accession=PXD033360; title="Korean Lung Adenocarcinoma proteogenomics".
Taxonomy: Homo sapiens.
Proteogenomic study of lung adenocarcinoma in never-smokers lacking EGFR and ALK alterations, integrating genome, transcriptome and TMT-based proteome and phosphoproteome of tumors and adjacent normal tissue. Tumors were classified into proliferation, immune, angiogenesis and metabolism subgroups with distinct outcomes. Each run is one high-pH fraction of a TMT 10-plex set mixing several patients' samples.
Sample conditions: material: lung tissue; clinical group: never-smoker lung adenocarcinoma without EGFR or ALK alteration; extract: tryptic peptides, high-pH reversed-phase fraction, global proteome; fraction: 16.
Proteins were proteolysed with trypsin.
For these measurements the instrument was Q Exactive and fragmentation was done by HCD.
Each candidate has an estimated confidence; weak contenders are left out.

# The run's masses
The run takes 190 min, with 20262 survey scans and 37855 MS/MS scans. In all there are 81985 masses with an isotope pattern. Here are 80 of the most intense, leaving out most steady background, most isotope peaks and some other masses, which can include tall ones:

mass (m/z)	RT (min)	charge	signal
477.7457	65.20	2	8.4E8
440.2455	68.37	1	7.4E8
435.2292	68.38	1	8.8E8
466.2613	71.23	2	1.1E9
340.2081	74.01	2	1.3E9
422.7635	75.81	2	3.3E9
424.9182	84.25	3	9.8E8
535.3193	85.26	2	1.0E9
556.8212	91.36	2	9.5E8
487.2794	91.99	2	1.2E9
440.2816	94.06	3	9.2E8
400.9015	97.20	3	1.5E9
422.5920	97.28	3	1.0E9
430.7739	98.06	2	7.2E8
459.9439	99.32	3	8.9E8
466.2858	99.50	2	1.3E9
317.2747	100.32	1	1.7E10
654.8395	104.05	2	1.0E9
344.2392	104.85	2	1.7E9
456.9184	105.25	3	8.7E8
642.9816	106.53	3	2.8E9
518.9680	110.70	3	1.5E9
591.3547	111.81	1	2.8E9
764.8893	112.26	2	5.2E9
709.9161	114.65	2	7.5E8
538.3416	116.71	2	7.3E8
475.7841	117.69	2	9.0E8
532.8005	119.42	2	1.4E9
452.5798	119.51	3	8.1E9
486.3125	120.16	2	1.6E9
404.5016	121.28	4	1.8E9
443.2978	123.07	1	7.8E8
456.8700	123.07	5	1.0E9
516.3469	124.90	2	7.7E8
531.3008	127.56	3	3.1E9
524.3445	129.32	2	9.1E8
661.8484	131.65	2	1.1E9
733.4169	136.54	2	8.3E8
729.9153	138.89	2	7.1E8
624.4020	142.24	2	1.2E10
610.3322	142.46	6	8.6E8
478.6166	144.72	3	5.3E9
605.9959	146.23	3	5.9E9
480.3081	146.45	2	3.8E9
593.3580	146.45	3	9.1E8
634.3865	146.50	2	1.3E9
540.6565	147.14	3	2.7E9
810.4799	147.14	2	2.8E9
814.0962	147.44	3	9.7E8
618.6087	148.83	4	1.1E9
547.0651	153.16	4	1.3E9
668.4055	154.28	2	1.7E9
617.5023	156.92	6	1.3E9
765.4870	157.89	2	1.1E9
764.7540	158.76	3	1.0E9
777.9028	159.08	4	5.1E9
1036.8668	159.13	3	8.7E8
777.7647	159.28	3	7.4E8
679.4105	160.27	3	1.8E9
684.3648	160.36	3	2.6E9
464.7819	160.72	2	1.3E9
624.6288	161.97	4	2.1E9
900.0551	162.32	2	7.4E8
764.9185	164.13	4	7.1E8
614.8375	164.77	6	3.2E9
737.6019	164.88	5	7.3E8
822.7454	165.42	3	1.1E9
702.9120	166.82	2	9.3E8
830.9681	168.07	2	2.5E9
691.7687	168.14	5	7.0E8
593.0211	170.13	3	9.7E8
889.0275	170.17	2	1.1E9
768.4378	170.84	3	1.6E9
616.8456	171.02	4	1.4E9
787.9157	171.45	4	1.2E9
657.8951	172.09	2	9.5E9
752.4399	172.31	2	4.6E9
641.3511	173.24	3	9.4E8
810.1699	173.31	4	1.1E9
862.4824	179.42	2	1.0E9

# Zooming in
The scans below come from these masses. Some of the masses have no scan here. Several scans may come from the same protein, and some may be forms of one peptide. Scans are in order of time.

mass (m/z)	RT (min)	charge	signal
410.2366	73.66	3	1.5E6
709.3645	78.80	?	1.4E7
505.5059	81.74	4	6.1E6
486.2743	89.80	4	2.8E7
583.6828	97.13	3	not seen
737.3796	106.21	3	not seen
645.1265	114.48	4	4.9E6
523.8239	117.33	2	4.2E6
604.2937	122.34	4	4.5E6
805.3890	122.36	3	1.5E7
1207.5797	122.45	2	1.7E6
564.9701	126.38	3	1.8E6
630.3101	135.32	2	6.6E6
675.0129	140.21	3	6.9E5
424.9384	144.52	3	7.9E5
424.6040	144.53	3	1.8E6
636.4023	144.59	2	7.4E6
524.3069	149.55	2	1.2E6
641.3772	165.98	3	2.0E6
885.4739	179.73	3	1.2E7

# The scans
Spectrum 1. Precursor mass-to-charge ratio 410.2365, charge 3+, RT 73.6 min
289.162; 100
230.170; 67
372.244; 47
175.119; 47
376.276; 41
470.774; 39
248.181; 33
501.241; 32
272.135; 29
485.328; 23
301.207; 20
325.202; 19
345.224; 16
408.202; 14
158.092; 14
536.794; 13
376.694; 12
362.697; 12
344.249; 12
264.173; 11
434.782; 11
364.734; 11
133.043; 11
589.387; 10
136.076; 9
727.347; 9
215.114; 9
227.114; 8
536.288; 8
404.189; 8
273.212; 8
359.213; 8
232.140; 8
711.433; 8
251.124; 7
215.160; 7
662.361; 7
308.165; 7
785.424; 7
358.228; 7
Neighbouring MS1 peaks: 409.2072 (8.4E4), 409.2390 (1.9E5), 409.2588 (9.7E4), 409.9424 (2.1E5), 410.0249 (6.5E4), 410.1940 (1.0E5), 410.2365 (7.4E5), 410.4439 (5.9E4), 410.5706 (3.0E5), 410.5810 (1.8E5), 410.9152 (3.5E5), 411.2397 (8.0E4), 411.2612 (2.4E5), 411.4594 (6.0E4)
Peptide matches:
  (tmt)-AALSRPDNR | 0.99
Protein: E3 ubiquitin-protein ligase UBR3 (UBR3, Q6ZT12)
Annotated peaks:
* 158.09 = y1-NH3
* 175.12 = y1
* 230.17 = cleaved tag
* 251.12 = y4^2+
* 272.14 = y2-NH3
* 273.21 = a1
* 289.16 = y2
* 301.21 = b1
* 344.25 = a2
* 364.73 = b5^2+
* 372.24 = b2
* 404.19 = y3
* 470.77 = b7^2+
* 485.33 = b3
* 501.24 = y4
* 711.43 = b5-NH3
* 727.35 = y6-NH3

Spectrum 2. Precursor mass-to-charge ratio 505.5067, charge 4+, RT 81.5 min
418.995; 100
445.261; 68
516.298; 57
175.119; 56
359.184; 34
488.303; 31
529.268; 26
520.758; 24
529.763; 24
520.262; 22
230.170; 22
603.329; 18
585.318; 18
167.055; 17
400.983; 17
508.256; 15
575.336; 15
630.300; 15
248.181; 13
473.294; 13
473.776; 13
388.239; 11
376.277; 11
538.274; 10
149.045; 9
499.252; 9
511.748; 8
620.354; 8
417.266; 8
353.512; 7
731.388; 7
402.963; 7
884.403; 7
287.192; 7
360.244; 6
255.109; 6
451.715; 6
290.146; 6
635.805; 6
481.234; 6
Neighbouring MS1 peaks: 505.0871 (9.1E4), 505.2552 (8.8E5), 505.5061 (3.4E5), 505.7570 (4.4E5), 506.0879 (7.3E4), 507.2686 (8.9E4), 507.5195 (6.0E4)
Peptide matches: no confident match

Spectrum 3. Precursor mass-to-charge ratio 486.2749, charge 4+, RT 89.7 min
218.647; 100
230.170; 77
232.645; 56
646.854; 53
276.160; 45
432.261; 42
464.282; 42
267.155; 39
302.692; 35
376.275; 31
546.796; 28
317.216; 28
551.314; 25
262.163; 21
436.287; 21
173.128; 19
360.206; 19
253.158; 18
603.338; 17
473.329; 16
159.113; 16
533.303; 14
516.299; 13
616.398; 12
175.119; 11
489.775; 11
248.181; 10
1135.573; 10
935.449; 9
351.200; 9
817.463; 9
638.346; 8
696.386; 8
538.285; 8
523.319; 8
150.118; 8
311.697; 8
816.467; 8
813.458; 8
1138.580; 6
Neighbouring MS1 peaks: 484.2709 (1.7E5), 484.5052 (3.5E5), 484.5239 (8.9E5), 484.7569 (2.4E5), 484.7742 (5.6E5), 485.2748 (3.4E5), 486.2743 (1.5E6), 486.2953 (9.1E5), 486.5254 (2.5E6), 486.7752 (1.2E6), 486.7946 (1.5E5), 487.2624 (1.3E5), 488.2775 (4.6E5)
Peptide matches:
  (tmt)-PHSVSLNDTETRK(tmt) | 0.99
Protein: Vesicle-associated membrane protein-associated protein A (VAPA, Q9P0L0)
Annotated peaks:
* 230.17 = cleaved tag
* 232.65 = b2^2+
* 267.16 = b3-H2O^2+
* 276.16 = b3^2+
* 317.22 = y3^2+
* 360.21 = b5-H2O^2+
* 376.28 = y1
* 432.26 = y5^2+
* 436.29 = a2
* 464.28 = b2
* 489.78 = y6^2+
* 523.32 = a3
* 533.30 = b3-H2O
* 538.29 = y7-NH3^2+
* 546.80 = y7^2+
* 551.31 = b3
* 603.34 = y8^2+
* 616.40 = y3-NH3
* 638.35 = y9-NH3^2+
* 646.85 = y9^2+
* 696.39 = y10^2+

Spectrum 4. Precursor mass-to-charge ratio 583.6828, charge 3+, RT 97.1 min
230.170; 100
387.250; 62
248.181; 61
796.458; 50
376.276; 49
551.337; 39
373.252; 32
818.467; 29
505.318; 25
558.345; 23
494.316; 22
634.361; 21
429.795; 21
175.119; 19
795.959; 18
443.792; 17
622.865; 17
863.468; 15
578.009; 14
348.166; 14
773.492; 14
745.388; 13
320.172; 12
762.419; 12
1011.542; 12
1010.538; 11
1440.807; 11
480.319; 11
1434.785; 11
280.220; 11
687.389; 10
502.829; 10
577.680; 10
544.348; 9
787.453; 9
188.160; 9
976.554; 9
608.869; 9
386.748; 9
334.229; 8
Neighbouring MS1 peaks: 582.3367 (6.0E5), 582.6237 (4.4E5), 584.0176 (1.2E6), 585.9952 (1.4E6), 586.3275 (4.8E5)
Peptide matches:
  (tmt)-K(tmt)GELTQEEK(tmt) | 0.99
Protein: Ankyrin repeat and MYND domain-containing protein 2 (ANKMY2, Q8IV38)
Annotated peaks:
* 230.17 = cleaved tag
* 376.28 = y1
* 387.25 = b3^2+
* 443.79 = b4^2+
* 494.32 = b5^2+
* 505.32 = y2
* 558.35 = b6^2+
* 577.68 = precursor-H2O^3+
* 578.01 = precursor-NH3^3+
* 622.87 = b7^2+
* 634.36 = y3
* 687.39 = b8^2+
* 745.39 = y4-NH3
* 762.42 = y4
* 773.49 = b3
* 863.47 = y5
* 976.55 = y6

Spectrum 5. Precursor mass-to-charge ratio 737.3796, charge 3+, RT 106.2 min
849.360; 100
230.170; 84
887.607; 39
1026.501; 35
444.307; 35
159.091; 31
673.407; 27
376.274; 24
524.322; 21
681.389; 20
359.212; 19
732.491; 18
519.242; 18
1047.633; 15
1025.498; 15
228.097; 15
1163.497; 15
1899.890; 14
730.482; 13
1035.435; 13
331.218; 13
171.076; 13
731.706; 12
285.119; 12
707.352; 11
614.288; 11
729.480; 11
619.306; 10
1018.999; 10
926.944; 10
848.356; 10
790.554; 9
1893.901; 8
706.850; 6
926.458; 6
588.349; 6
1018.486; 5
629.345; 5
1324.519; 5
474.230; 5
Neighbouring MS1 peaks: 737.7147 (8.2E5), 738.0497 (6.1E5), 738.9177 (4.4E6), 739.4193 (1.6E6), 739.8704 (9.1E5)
Peptide matches:
  (tmt)-EC(cam)QSDWQC(cam)PGK(tmt)K(tmt) | 0.99
Protein: Antileukoproteinase (SLPI, P03973)
Annotated peaks:
* 159.09 = immonium W
* 230.17 = cleaved tag
* 331.22 = a1
* 359.21 = b1
* 376.27 = y1
* 444.31 = y4^2+
* 519.24 = b2
* 524.32 = y5^2+
* 588.35 = y6^2+
* 619.31 = a3
* 681.39 = y7^2+
* 731.71 = precursor-NH3^3+
* 790.55 = y3
* 849.36 = b5
* 887.61 = y4
* 926.46 = y11^2+
* 1035.44 = b6
* 1047.63 = y5
* 1163.50 = b7

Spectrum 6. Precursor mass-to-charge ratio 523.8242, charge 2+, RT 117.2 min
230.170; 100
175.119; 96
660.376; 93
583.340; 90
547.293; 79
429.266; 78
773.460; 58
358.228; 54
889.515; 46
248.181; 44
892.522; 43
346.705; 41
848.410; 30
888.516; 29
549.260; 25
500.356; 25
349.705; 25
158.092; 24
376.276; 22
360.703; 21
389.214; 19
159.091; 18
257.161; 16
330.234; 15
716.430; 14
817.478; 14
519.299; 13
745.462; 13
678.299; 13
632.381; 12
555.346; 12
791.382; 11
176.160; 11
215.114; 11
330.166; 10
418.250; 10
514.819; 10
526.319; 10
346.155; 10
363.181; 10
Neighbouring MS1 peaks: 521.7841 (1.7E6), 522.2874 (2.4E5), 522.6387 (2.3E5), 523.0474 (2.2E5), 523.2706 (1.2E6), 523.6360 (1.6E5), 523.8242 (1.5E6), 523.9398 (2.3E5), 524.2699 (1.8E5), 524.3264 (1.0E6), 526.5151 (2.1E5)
Peptide matches:
  (tmt)-TSELLVR | 0.99
Protein: Protein DPCD (DPCD, Q9BVM2)
Annotated peaks:
* 158.09 = y1-NH3
* 175.12 = y1
* 230.17 = cleaved tag
* 257.16 = y2-NH3
* 330.17 = internal-SEL
* 418.25 = b2
* 500.36 = y4
* 514.82 = precursor-H2O^2+
* 519.30 = a3
* 547.29 = b3
* 632.38 = a4
* 660.38 = b4
* 716.43 = y6
* 745.46 = a5
* 773.46 = b5

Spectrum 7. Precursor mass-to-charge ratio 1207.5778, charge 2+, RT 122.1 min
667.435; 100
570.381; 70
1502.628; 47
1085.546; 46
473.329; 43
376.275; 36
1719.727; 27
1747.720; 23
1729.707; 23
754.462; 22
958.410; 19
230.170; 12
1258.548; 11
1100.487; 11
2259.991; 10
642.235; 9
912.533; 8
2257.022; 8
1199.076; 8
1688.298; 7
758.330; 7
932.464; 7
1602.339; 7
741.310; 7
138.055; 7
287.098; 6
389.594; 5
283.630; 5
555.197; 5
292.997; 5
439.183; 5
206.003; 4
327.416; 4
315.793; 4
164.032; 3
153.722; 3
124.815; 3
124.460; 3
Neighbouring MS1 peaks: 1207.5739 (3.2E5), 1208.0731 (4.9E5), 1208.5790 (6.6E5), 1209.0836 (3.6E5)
Peptide matches:
  (ac)-SDEREVAEAATGEDASSPPPK(tmt) | 0.99
Protein: Synaptic vesicle membrane protein VAT-1 homolog (VAT1, Q99536)
Annotated peaks:
* 230.17 = cleaved tag
* 376.28 = y1
* 473.33 = y2
* 570.38 = y3
* 642.24 = b5-NH3
* 667.44 = y4
* 741.31 = b6-NH3
* 754.46 = y5
* 758.33 = b6
* 912.53 = y7
* 958.41 = b8
* 1085.55 = y19^2+
* 1100.49 = b10
* 1199.08 = precursor-NH3^2+
* 1258.55 = b12
* 1502.63 = b14
* 1719.73 = a17
* 1729.71 = b17-H2O
* 1747.72 = b17

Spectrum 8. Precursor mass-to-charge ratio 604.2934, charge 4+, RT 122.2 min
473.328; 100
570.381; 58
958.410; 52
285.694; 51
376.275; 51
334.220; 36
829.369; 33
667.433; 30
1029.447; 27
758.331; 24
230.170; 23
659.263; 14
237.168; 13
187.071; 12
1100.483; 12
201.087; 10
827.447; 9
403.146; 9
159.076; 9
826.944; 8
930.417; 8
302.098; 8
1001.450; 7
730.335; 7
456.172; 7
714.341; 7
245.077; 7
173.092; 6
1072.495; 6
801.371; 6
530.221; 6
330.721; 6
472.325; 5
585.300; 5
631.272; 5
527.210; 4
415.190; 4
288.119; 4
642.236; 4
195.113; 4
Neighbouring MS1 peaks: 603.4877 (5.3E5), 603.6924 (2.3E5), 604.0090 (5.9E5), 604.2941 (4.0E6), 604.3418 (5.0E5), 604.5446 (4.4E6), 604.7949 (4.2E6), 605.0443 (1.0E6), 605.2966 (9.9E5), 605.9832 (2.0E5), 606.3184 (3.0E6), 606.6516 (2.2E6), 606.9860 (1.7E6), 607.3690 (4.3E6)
Same neutral mass as scan 7, in a different charge state and at about the same time. The peaks in common include that scan's b6, b8, b10, y1, y2, y3 and y4.
Peptide matches:
  (ac)-SDEREVAEAATGEDASSPPPK(tmt) | 0.99
Protein: Synaptic vesicle membrane protein VAT-1 homolog (VAT1, Q99536)
Annotated peaks:
* 159.08 = internal-TG
* 173.09 = internal-AT
* 187.07 = internal-GE
* 195.11 = internal-PP
* 201.09 = internal-AE
* 230.17 = cleaved tag
* 237.17 = y2^2+
* 245.08 = b2
* 285.69 = y3^2+
* 288.12 = internal-TGE
* 302.10 = internal-GED
* 334.22 = y4^2+
* 376.28 = y1
* 403.15 = internal-TGED
* 415.19 = b7^2+
* 473.33 = y2
* 530.22 = b4
* 570.38 = y3
* 631.27 = a5
* 642.24 = b5-NH3
* 659.26 = b5
* 667.43 = y4
* 730.34 = a6
* 758.33 = b6
* 801.37 = a7
* 829.37 = b7
* 930.42 = a8
* 958.41 = b8
* 1001.45 = a9
* 1029.45 = b9
* 1072.50 = a10
* 1100.48 = b10

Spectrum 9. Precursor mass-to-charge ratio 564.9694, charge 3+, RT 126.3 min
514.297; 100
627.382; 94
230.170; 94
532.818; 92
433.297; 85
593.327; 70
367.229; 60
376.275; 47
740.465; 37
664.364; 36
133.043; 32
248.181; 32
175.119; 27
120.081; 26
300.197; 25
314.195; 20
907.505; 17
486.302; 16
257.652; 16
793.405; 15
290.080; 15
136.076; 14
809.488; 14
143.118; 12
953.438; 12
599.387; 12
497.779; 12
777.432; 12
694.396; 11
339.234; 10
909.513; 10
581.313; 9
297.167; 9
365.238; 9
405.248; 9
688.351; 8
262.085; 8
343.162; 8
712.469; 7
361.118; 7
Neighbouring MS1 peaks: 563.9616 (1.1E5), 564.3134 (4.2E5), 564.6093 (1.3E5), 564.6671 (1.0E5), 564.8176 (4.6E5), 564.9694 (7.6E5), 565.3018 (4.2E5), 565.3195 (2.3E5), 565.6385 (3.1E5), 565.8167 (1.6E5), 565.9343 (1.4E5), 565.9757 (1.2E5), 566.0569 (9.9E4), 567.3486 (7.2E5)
Peptide matches:
  (tmt)-HFLLC(cam)EAC(cam)GK(tmt) | 0.99
Protein: Protein sprouty homolog 4 (SPRY4, Q9C004)
Annotated peaks:
* 120.08 = immonium F
* 133.04 = immonium C(cam)
* 230.17 = cleaved tag
* 257.65 = b2^2+
* 262.09 = internal-C(cam)E-CO
* 290.08 = internal-C(cam)E
* 297.17 = y3^2+
* 314.20 = b3^2+
* 339.23 = a1
* 361.12 = internal-C(cam)EA
* 367.23 = b1
* 376.28 = y1
* 433.30 = y2
* 486.30 = a2
* 514.30 = b2
* 593.33 = y3
* 599.39 = a3
* 627.38 = b3
* 664.36 = y4
* 712.47 = a4
* 740.47 = b4
* 793.41 = y5
* 953.44 = y6

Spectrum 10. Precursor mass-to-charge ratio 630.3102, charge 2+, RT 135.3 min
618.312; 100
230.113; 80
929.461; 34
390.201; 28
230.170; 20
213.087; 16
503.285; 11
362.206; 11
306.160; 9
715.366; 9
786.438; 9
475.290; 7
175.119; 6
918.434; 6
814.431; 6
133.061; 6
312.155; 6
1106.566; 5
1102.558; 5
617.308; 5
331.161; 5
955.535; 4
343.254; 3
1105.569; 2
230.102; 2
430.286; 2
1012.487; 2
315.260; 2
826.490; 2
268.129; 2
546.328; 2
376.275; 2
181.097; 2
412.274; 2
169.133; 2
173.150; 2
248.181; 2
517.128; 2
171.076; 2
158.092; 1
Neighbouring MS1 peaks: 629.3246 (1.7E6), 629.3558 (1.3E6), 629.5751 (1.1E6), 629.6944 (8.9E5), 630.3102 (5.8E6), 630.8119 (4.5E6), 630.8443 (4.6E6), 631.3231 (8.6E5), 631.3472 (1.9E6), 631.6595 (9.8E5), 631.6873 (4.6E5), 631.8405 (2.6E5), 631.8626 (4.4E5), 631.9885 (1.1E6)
Peptide matches:
  (tmt)-C(cam)LDPVDTPN | 0.99
Protein: Antileukoproteinase (SLPI, P03973)
Annotated peaks:
* 133.06 = y1
* 213.09 = y2-NH3
* 230.11 = y2
* 230.17 = cleaved tag
* 312.16 = internal-DPV
* 331.16 = y3
* 362.21 = a1
* 390.20 = b1
* 475.29 = a2
* 503.29 = b2
* 618.31 = b3
* 715.37 = b4
* 786.44 = a5
* 814.43 = b5
* 929.46 = b6

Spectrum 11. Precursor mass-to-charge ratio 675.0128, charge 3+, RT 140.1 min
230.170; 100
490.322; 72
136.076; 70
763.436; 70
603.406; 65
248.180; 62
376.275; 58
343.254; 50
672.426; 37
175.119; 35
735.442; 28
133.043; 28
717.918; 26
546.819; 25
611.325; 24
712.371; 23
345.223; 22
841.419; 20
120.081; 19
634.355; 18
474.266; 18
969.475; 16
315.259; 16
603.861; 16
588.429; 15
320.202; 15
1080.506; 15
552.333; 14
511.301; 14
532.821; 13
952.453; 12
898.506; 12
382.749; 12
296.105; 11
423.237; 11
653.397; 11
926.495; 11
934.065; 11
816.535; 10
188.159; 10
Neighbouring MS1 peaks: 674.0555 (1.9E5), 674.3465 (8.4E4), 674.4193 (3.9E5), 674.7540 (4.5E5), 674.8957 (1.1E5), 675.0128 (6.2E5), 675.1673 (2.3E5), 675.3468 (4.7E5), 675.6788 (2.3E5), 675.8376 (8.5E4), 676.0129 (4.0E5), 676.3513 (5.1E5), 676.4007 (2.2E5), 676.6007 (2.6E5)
Peptide matches:
  (tmt)-LFLC(cam)YQQETHEVAR | 0.99
Protein: 3'-5' exoribonuclease HELZ2 (HELZ2, Q9BYK8)
Annotated peaks:
* 120.08 = immonium F
* 133.04 = immonium C(cam)
* 136.08 = immonium Y
* 175.12 = y1
* 230.17 = cleaved tag
* 315.26 = a1
* 343.25 = b1
* 345.22 = y3
* 474.27 = y4
* 490.32 = b2
* 603.41 = b3
* 611.33 = y5
* 712.37 = y6
* 735.44 = a4
* 763.44 = b4
* 841.42 = y7
* 898.51 = a5
* 926.50 = b5
* 952.45 = y8-NH3
* 969.48 = y8
* 1080.51 = y9-NH3

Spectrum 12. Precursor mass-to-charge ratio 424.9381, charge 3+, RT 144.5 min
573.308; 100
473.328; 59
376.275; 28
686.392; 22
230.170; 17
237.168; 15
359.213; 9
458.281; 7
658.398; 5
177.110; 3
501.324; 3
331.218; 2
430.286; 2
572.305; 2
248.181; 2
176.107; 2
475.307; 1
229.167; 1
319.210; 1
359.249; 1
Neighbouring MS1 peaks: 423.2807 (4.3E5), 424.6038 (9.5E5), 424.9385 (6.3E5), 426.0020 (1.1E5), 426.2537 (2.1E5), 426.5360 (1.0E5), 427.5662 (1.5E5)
Peptide matches:
  (tmt)-EVDLIPK(tmt) as its M+1 isotope | 0.99
Protein: WASH complex subunit 2A (WASHC2A, Q641Q2) (or a close relative)
Annotated peaks:
* 230.17 = cleaved tag
* 237.17 = y2^2+
* 331.22 = a1
* 359.21 = b1
* 359.25 = y1-NH3
* 376.28 = y1
* 430.29 = a2
* 458.28 = b2
* 473.33 = y2
* 573.31 = b3
* 658.40 = a4
* 686.39 = b4

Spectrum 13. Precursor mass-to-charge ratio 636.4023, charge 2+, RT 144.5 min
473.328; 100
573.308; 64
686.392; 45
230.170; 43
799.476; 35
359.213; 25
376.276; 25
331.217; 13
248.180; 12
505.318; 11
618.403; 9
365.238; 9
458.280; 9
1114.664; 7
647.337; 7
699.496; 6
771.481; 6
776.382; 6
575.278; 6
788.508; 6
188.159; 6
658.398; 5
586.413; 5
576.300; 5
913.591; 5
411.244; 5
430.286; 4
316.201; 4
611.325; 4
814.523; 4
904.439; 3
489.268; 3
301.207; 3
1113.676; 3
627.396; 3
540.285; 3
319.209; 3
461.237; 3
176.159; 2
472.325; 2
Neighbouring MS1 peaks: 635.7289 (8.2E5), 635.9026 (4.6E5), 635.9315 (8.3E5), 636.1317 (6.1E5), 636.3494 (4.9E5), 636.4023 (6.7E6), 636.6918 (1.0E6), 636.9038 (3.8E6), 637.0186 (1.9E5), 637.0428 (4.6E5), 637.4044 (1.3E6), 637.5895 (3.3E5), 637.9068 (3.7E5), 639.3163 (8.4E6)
Peptide matches:
  (tmt)-EVDLIPK(tmt) | 0.99
Protein: WASH complex subunit 2A (WASHC2A, Q641Q2) (or a close relative)
Annotated peaks:
* 230.17 = cleaved tag
* 331.22 = a1
* 359.21 = b1
* 376.28 = y1
* 430.29 = a2
* 458.28 = b2
* 473.33 = y2
* 573.31 = b3
* 586.41 = y3
* 627.40 = precursor-H2O^2+
* 658.40 = a4
* 686.39 = b4
* 699.50 = y4
* 771.48 = a5
* 799.48 = b5
* 814.52 = y5
* 913.59 = y6

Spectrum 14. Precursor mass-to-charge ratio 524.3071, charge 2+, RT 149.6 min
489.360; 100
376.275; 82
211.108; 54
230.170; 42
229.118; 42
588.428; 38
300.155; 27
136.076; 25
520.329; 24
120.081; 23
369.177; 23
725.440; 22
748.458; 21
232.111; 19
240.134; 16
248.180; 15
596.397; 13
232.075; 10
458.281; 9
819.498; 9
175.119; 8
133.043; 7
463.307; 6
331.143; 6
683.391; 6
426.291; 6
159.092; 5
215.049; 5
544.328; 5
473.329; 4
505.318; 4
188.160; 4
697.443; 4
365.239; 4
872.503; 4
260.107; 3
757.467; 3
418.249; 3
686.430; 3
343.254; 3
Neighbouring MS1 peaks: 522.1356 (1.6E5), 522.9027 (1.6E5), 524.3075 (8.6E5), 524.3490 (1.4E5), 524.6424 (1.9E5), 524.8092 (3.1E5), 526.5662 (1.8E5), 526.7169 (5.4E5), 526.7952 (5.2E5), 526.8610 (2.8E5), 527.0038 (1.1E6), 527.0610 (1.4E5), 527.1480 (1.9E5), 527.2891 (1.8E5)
Peptide matches:
  (ac)-SVAC(cam)VLK(tmt) | 0.99
Protein: Pumilio homolog 1 (PUM1, Q14671)
Annotated peaks:
* 133.04 = immonium C(cam)
* 211.11 = b2-H2O
* 229.12 = b2
* 230.17 = cleaved tag
* 232.08 = internal-AC(cam)
* 232.11 = internal-C(cam)V-CO
* 260.11 = internal-C(cam)V
* 300.16 = b3
* 331.14 = internal-VAC(cam)
* 376.28 = y1
* 489.36 = y2
* 588.43 = y3
* 748.46 = y4
* 819.50 = y5

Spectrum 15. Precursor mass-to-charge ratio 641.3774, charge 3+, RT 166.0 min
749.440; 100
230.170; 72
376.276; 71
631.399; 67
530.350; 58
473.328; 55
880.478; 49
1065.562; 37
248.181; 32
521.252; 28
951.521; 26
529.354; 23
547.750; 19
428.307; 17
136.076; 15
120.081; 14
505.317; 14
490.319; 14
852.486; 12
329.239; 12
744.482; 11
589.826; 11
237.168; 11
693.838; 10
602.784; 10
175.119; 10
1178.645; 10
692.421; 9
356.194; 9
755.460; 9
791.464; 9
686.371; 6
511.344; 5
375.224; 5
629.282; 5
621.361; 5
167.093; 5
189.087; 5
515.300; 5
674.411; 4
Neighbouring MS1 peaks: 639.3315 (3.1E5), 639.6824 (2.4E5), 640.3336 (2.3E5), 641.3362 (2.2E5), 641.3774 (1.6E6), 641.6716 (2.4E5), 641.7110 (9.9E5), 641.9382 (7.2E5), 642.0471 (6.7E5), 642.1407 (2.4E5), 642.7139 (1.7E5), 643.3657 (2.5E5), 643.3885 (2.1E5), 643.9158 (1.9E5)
Peptide matches:
  (tmt)-VVTYGMANLLTGPK(tmt) | 0.99
Protein: Synaptic vesicle membrane protein VAT-1 homolog (VAT1, Q99536)
Annotated peaks:
* 136.08 = immonium Y
* 230.17 = cleaved tag
* 237.17 = y2^2+
* 329.24 = b1
* 376.28 = y1
* 428.31 = b2
* 473.33 = y2
* 511.34 = b3-H2O
* 529.35 = b3
* 530.35 = y3
* 631.40 = y4
* 674.41 = b4-H2O
* 692.42 = b4
* 744.48 = y5
* 749.44 = b5
* 852.49 = a6
* 880.48 = b6
* 951.52 = b7
* 1065.56 = b8
* 1178.65 = b9

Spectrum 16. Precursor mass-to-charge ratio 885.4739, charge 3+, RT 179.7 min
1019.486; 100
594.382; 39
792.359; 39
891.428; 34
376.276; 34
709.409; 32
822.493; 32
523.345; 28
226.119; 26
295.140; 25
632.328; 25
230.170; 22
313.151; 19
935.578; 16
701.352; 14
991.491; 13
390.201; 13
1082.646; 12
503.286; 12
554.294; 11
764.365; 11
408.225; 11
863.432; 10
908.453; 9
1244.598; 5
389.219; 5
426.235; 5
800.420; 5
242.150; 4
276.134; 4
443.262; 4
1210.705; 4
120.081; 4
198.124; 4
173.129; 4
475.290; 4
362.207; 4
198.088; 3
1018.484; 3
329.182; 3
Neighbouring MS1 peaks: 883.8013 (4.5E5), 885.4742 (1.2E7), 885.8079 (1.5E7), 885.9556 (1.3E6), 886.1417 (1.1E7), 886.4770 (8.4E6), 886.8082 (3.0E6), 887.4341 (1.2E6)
Peptide matches:
  (tmt)-C(cam)IEC(cam)VQPQSLQFIIDAFK(tmt) | 0.99
Protein: Pumilio homolog 1 (PUM1, Q14671) (or a close relative)
Annotated peaks:
* 120.08 = immonium F
* 198.12 = internal-QP-CO
* 226.12 = internal-QP
* 230.17 = cleaved tag
* 242.15 = internal-LQ
* 276.13 = internal-QF
* 295.14 = internal-PQS-H2O
* 313.15 = internal-PQS
* 329.18 = internal-QSL
* 362.21 = a1
* 376.28 = y1
* 389.22 = internal-LQF
* 390.20 = b1
* 426.24 = internal-PQSL
* 475.29 = a2
* 503.29 = b2
* 523.35 = y2
* 554.29 = internal-PQSLQ
* 594.38 = y3
* 632.33 = b3
* 709.41 = y4
* 764.37 = a4
* 792.36 = b4
* 822.49 = y5
* 863.43 = a5
* 891.43 = b5
* 935.58 = y6
* 991.49 = a6
* 1019.49 = b6
* 1082.65 = y7
* 1210.71 = y8
* 1244.60 = b8

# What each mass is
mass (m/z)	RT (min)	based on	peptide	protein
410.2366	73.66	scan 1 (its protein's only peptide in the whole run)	(tmt)-AALSRPDNR	UBR3 (rests on one peptide)
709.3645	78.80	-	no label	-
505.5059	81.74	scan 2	no label	-
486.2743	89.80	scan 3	(tmt)-PHSVSLNDTETRK(tmt)	VAPA
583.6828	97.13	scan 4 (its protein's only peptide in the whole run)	(tmt)-K(tmt)GELTQEEK(tmt)	ANKMY2 (rests on one peptide)
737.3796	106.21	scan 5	(tmt)-EC(cam)QSDWQC(cam)PGK(tmt)K(tmt)	SLPI
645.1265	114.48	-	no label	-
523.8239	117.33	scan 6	(tmt)-TSELLVR	DPCD
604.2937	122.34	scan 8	(ac)-SDEREVAEAATGEDASSPPPK(tmt)	VAT1
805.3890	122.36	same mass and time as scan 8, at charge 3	(ac)-SDEREVAEAATGEDASSPPPK(tmt)	VAT1
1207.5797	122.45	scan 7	(ac)-SDEREVAEAATGEDASSPPPK(tmt)	VAT1
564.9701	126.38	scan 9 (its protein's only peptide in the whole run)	(tmt)-HFLLC(cam)EAC(cam)GK(tmt)	SPRY4 (rests on one peptide)
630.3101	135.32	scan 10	(tmt)-C(cam)LDPVDTPN	SLPI
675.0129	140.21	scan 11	(tmt)-LFLC(cam)YQQETHEVAR	HELZ2
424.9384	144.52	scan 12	(tmt)-EVDLIPK(tmt) as its M+1 isotope	WASHC2A (or a close relative)
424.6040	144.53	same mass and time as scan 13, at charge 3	(tmt)-EVDLIPK(tmt)	WASHC2A (or a close relative)
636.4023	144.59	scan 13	(tmt)-EVDLIPK(tmt)	WASHC2A (or a close relative)
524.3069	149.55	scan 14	(ac)-SVAC(cam)VLK(tmt)	PUM1
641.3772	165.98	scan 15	(tmt)-VVTYGMANLLTGPK(tmt)	VAT1
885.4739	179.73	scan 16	(tmt)-C(cam)IEC(cam)VQPQSLQFIIDAFK(tmt)	PUM1 (or a close relative)

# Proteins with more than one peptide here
- Scans 5 and 10: 2 peptides of Antileukoproteinase (SLPI, P03973). These scans cover residues 50-61 and 72-80 of its 132 residues.
- Scans 7, 8 and 15: 2 peptides of Synaptic vesicle membrane protein VAT-1 homolog (VAT1, Q99536). These scans cover residues 2-22 and 282-295 of its 393 residues.
- Scans 14 and 16: 2 peptides of Pumilio homolog 1 (PUM1, Q14671). These scans cover residues 2-8 and 977-994 of its 1186 residues. 1 of the peptides could also come from a close relative.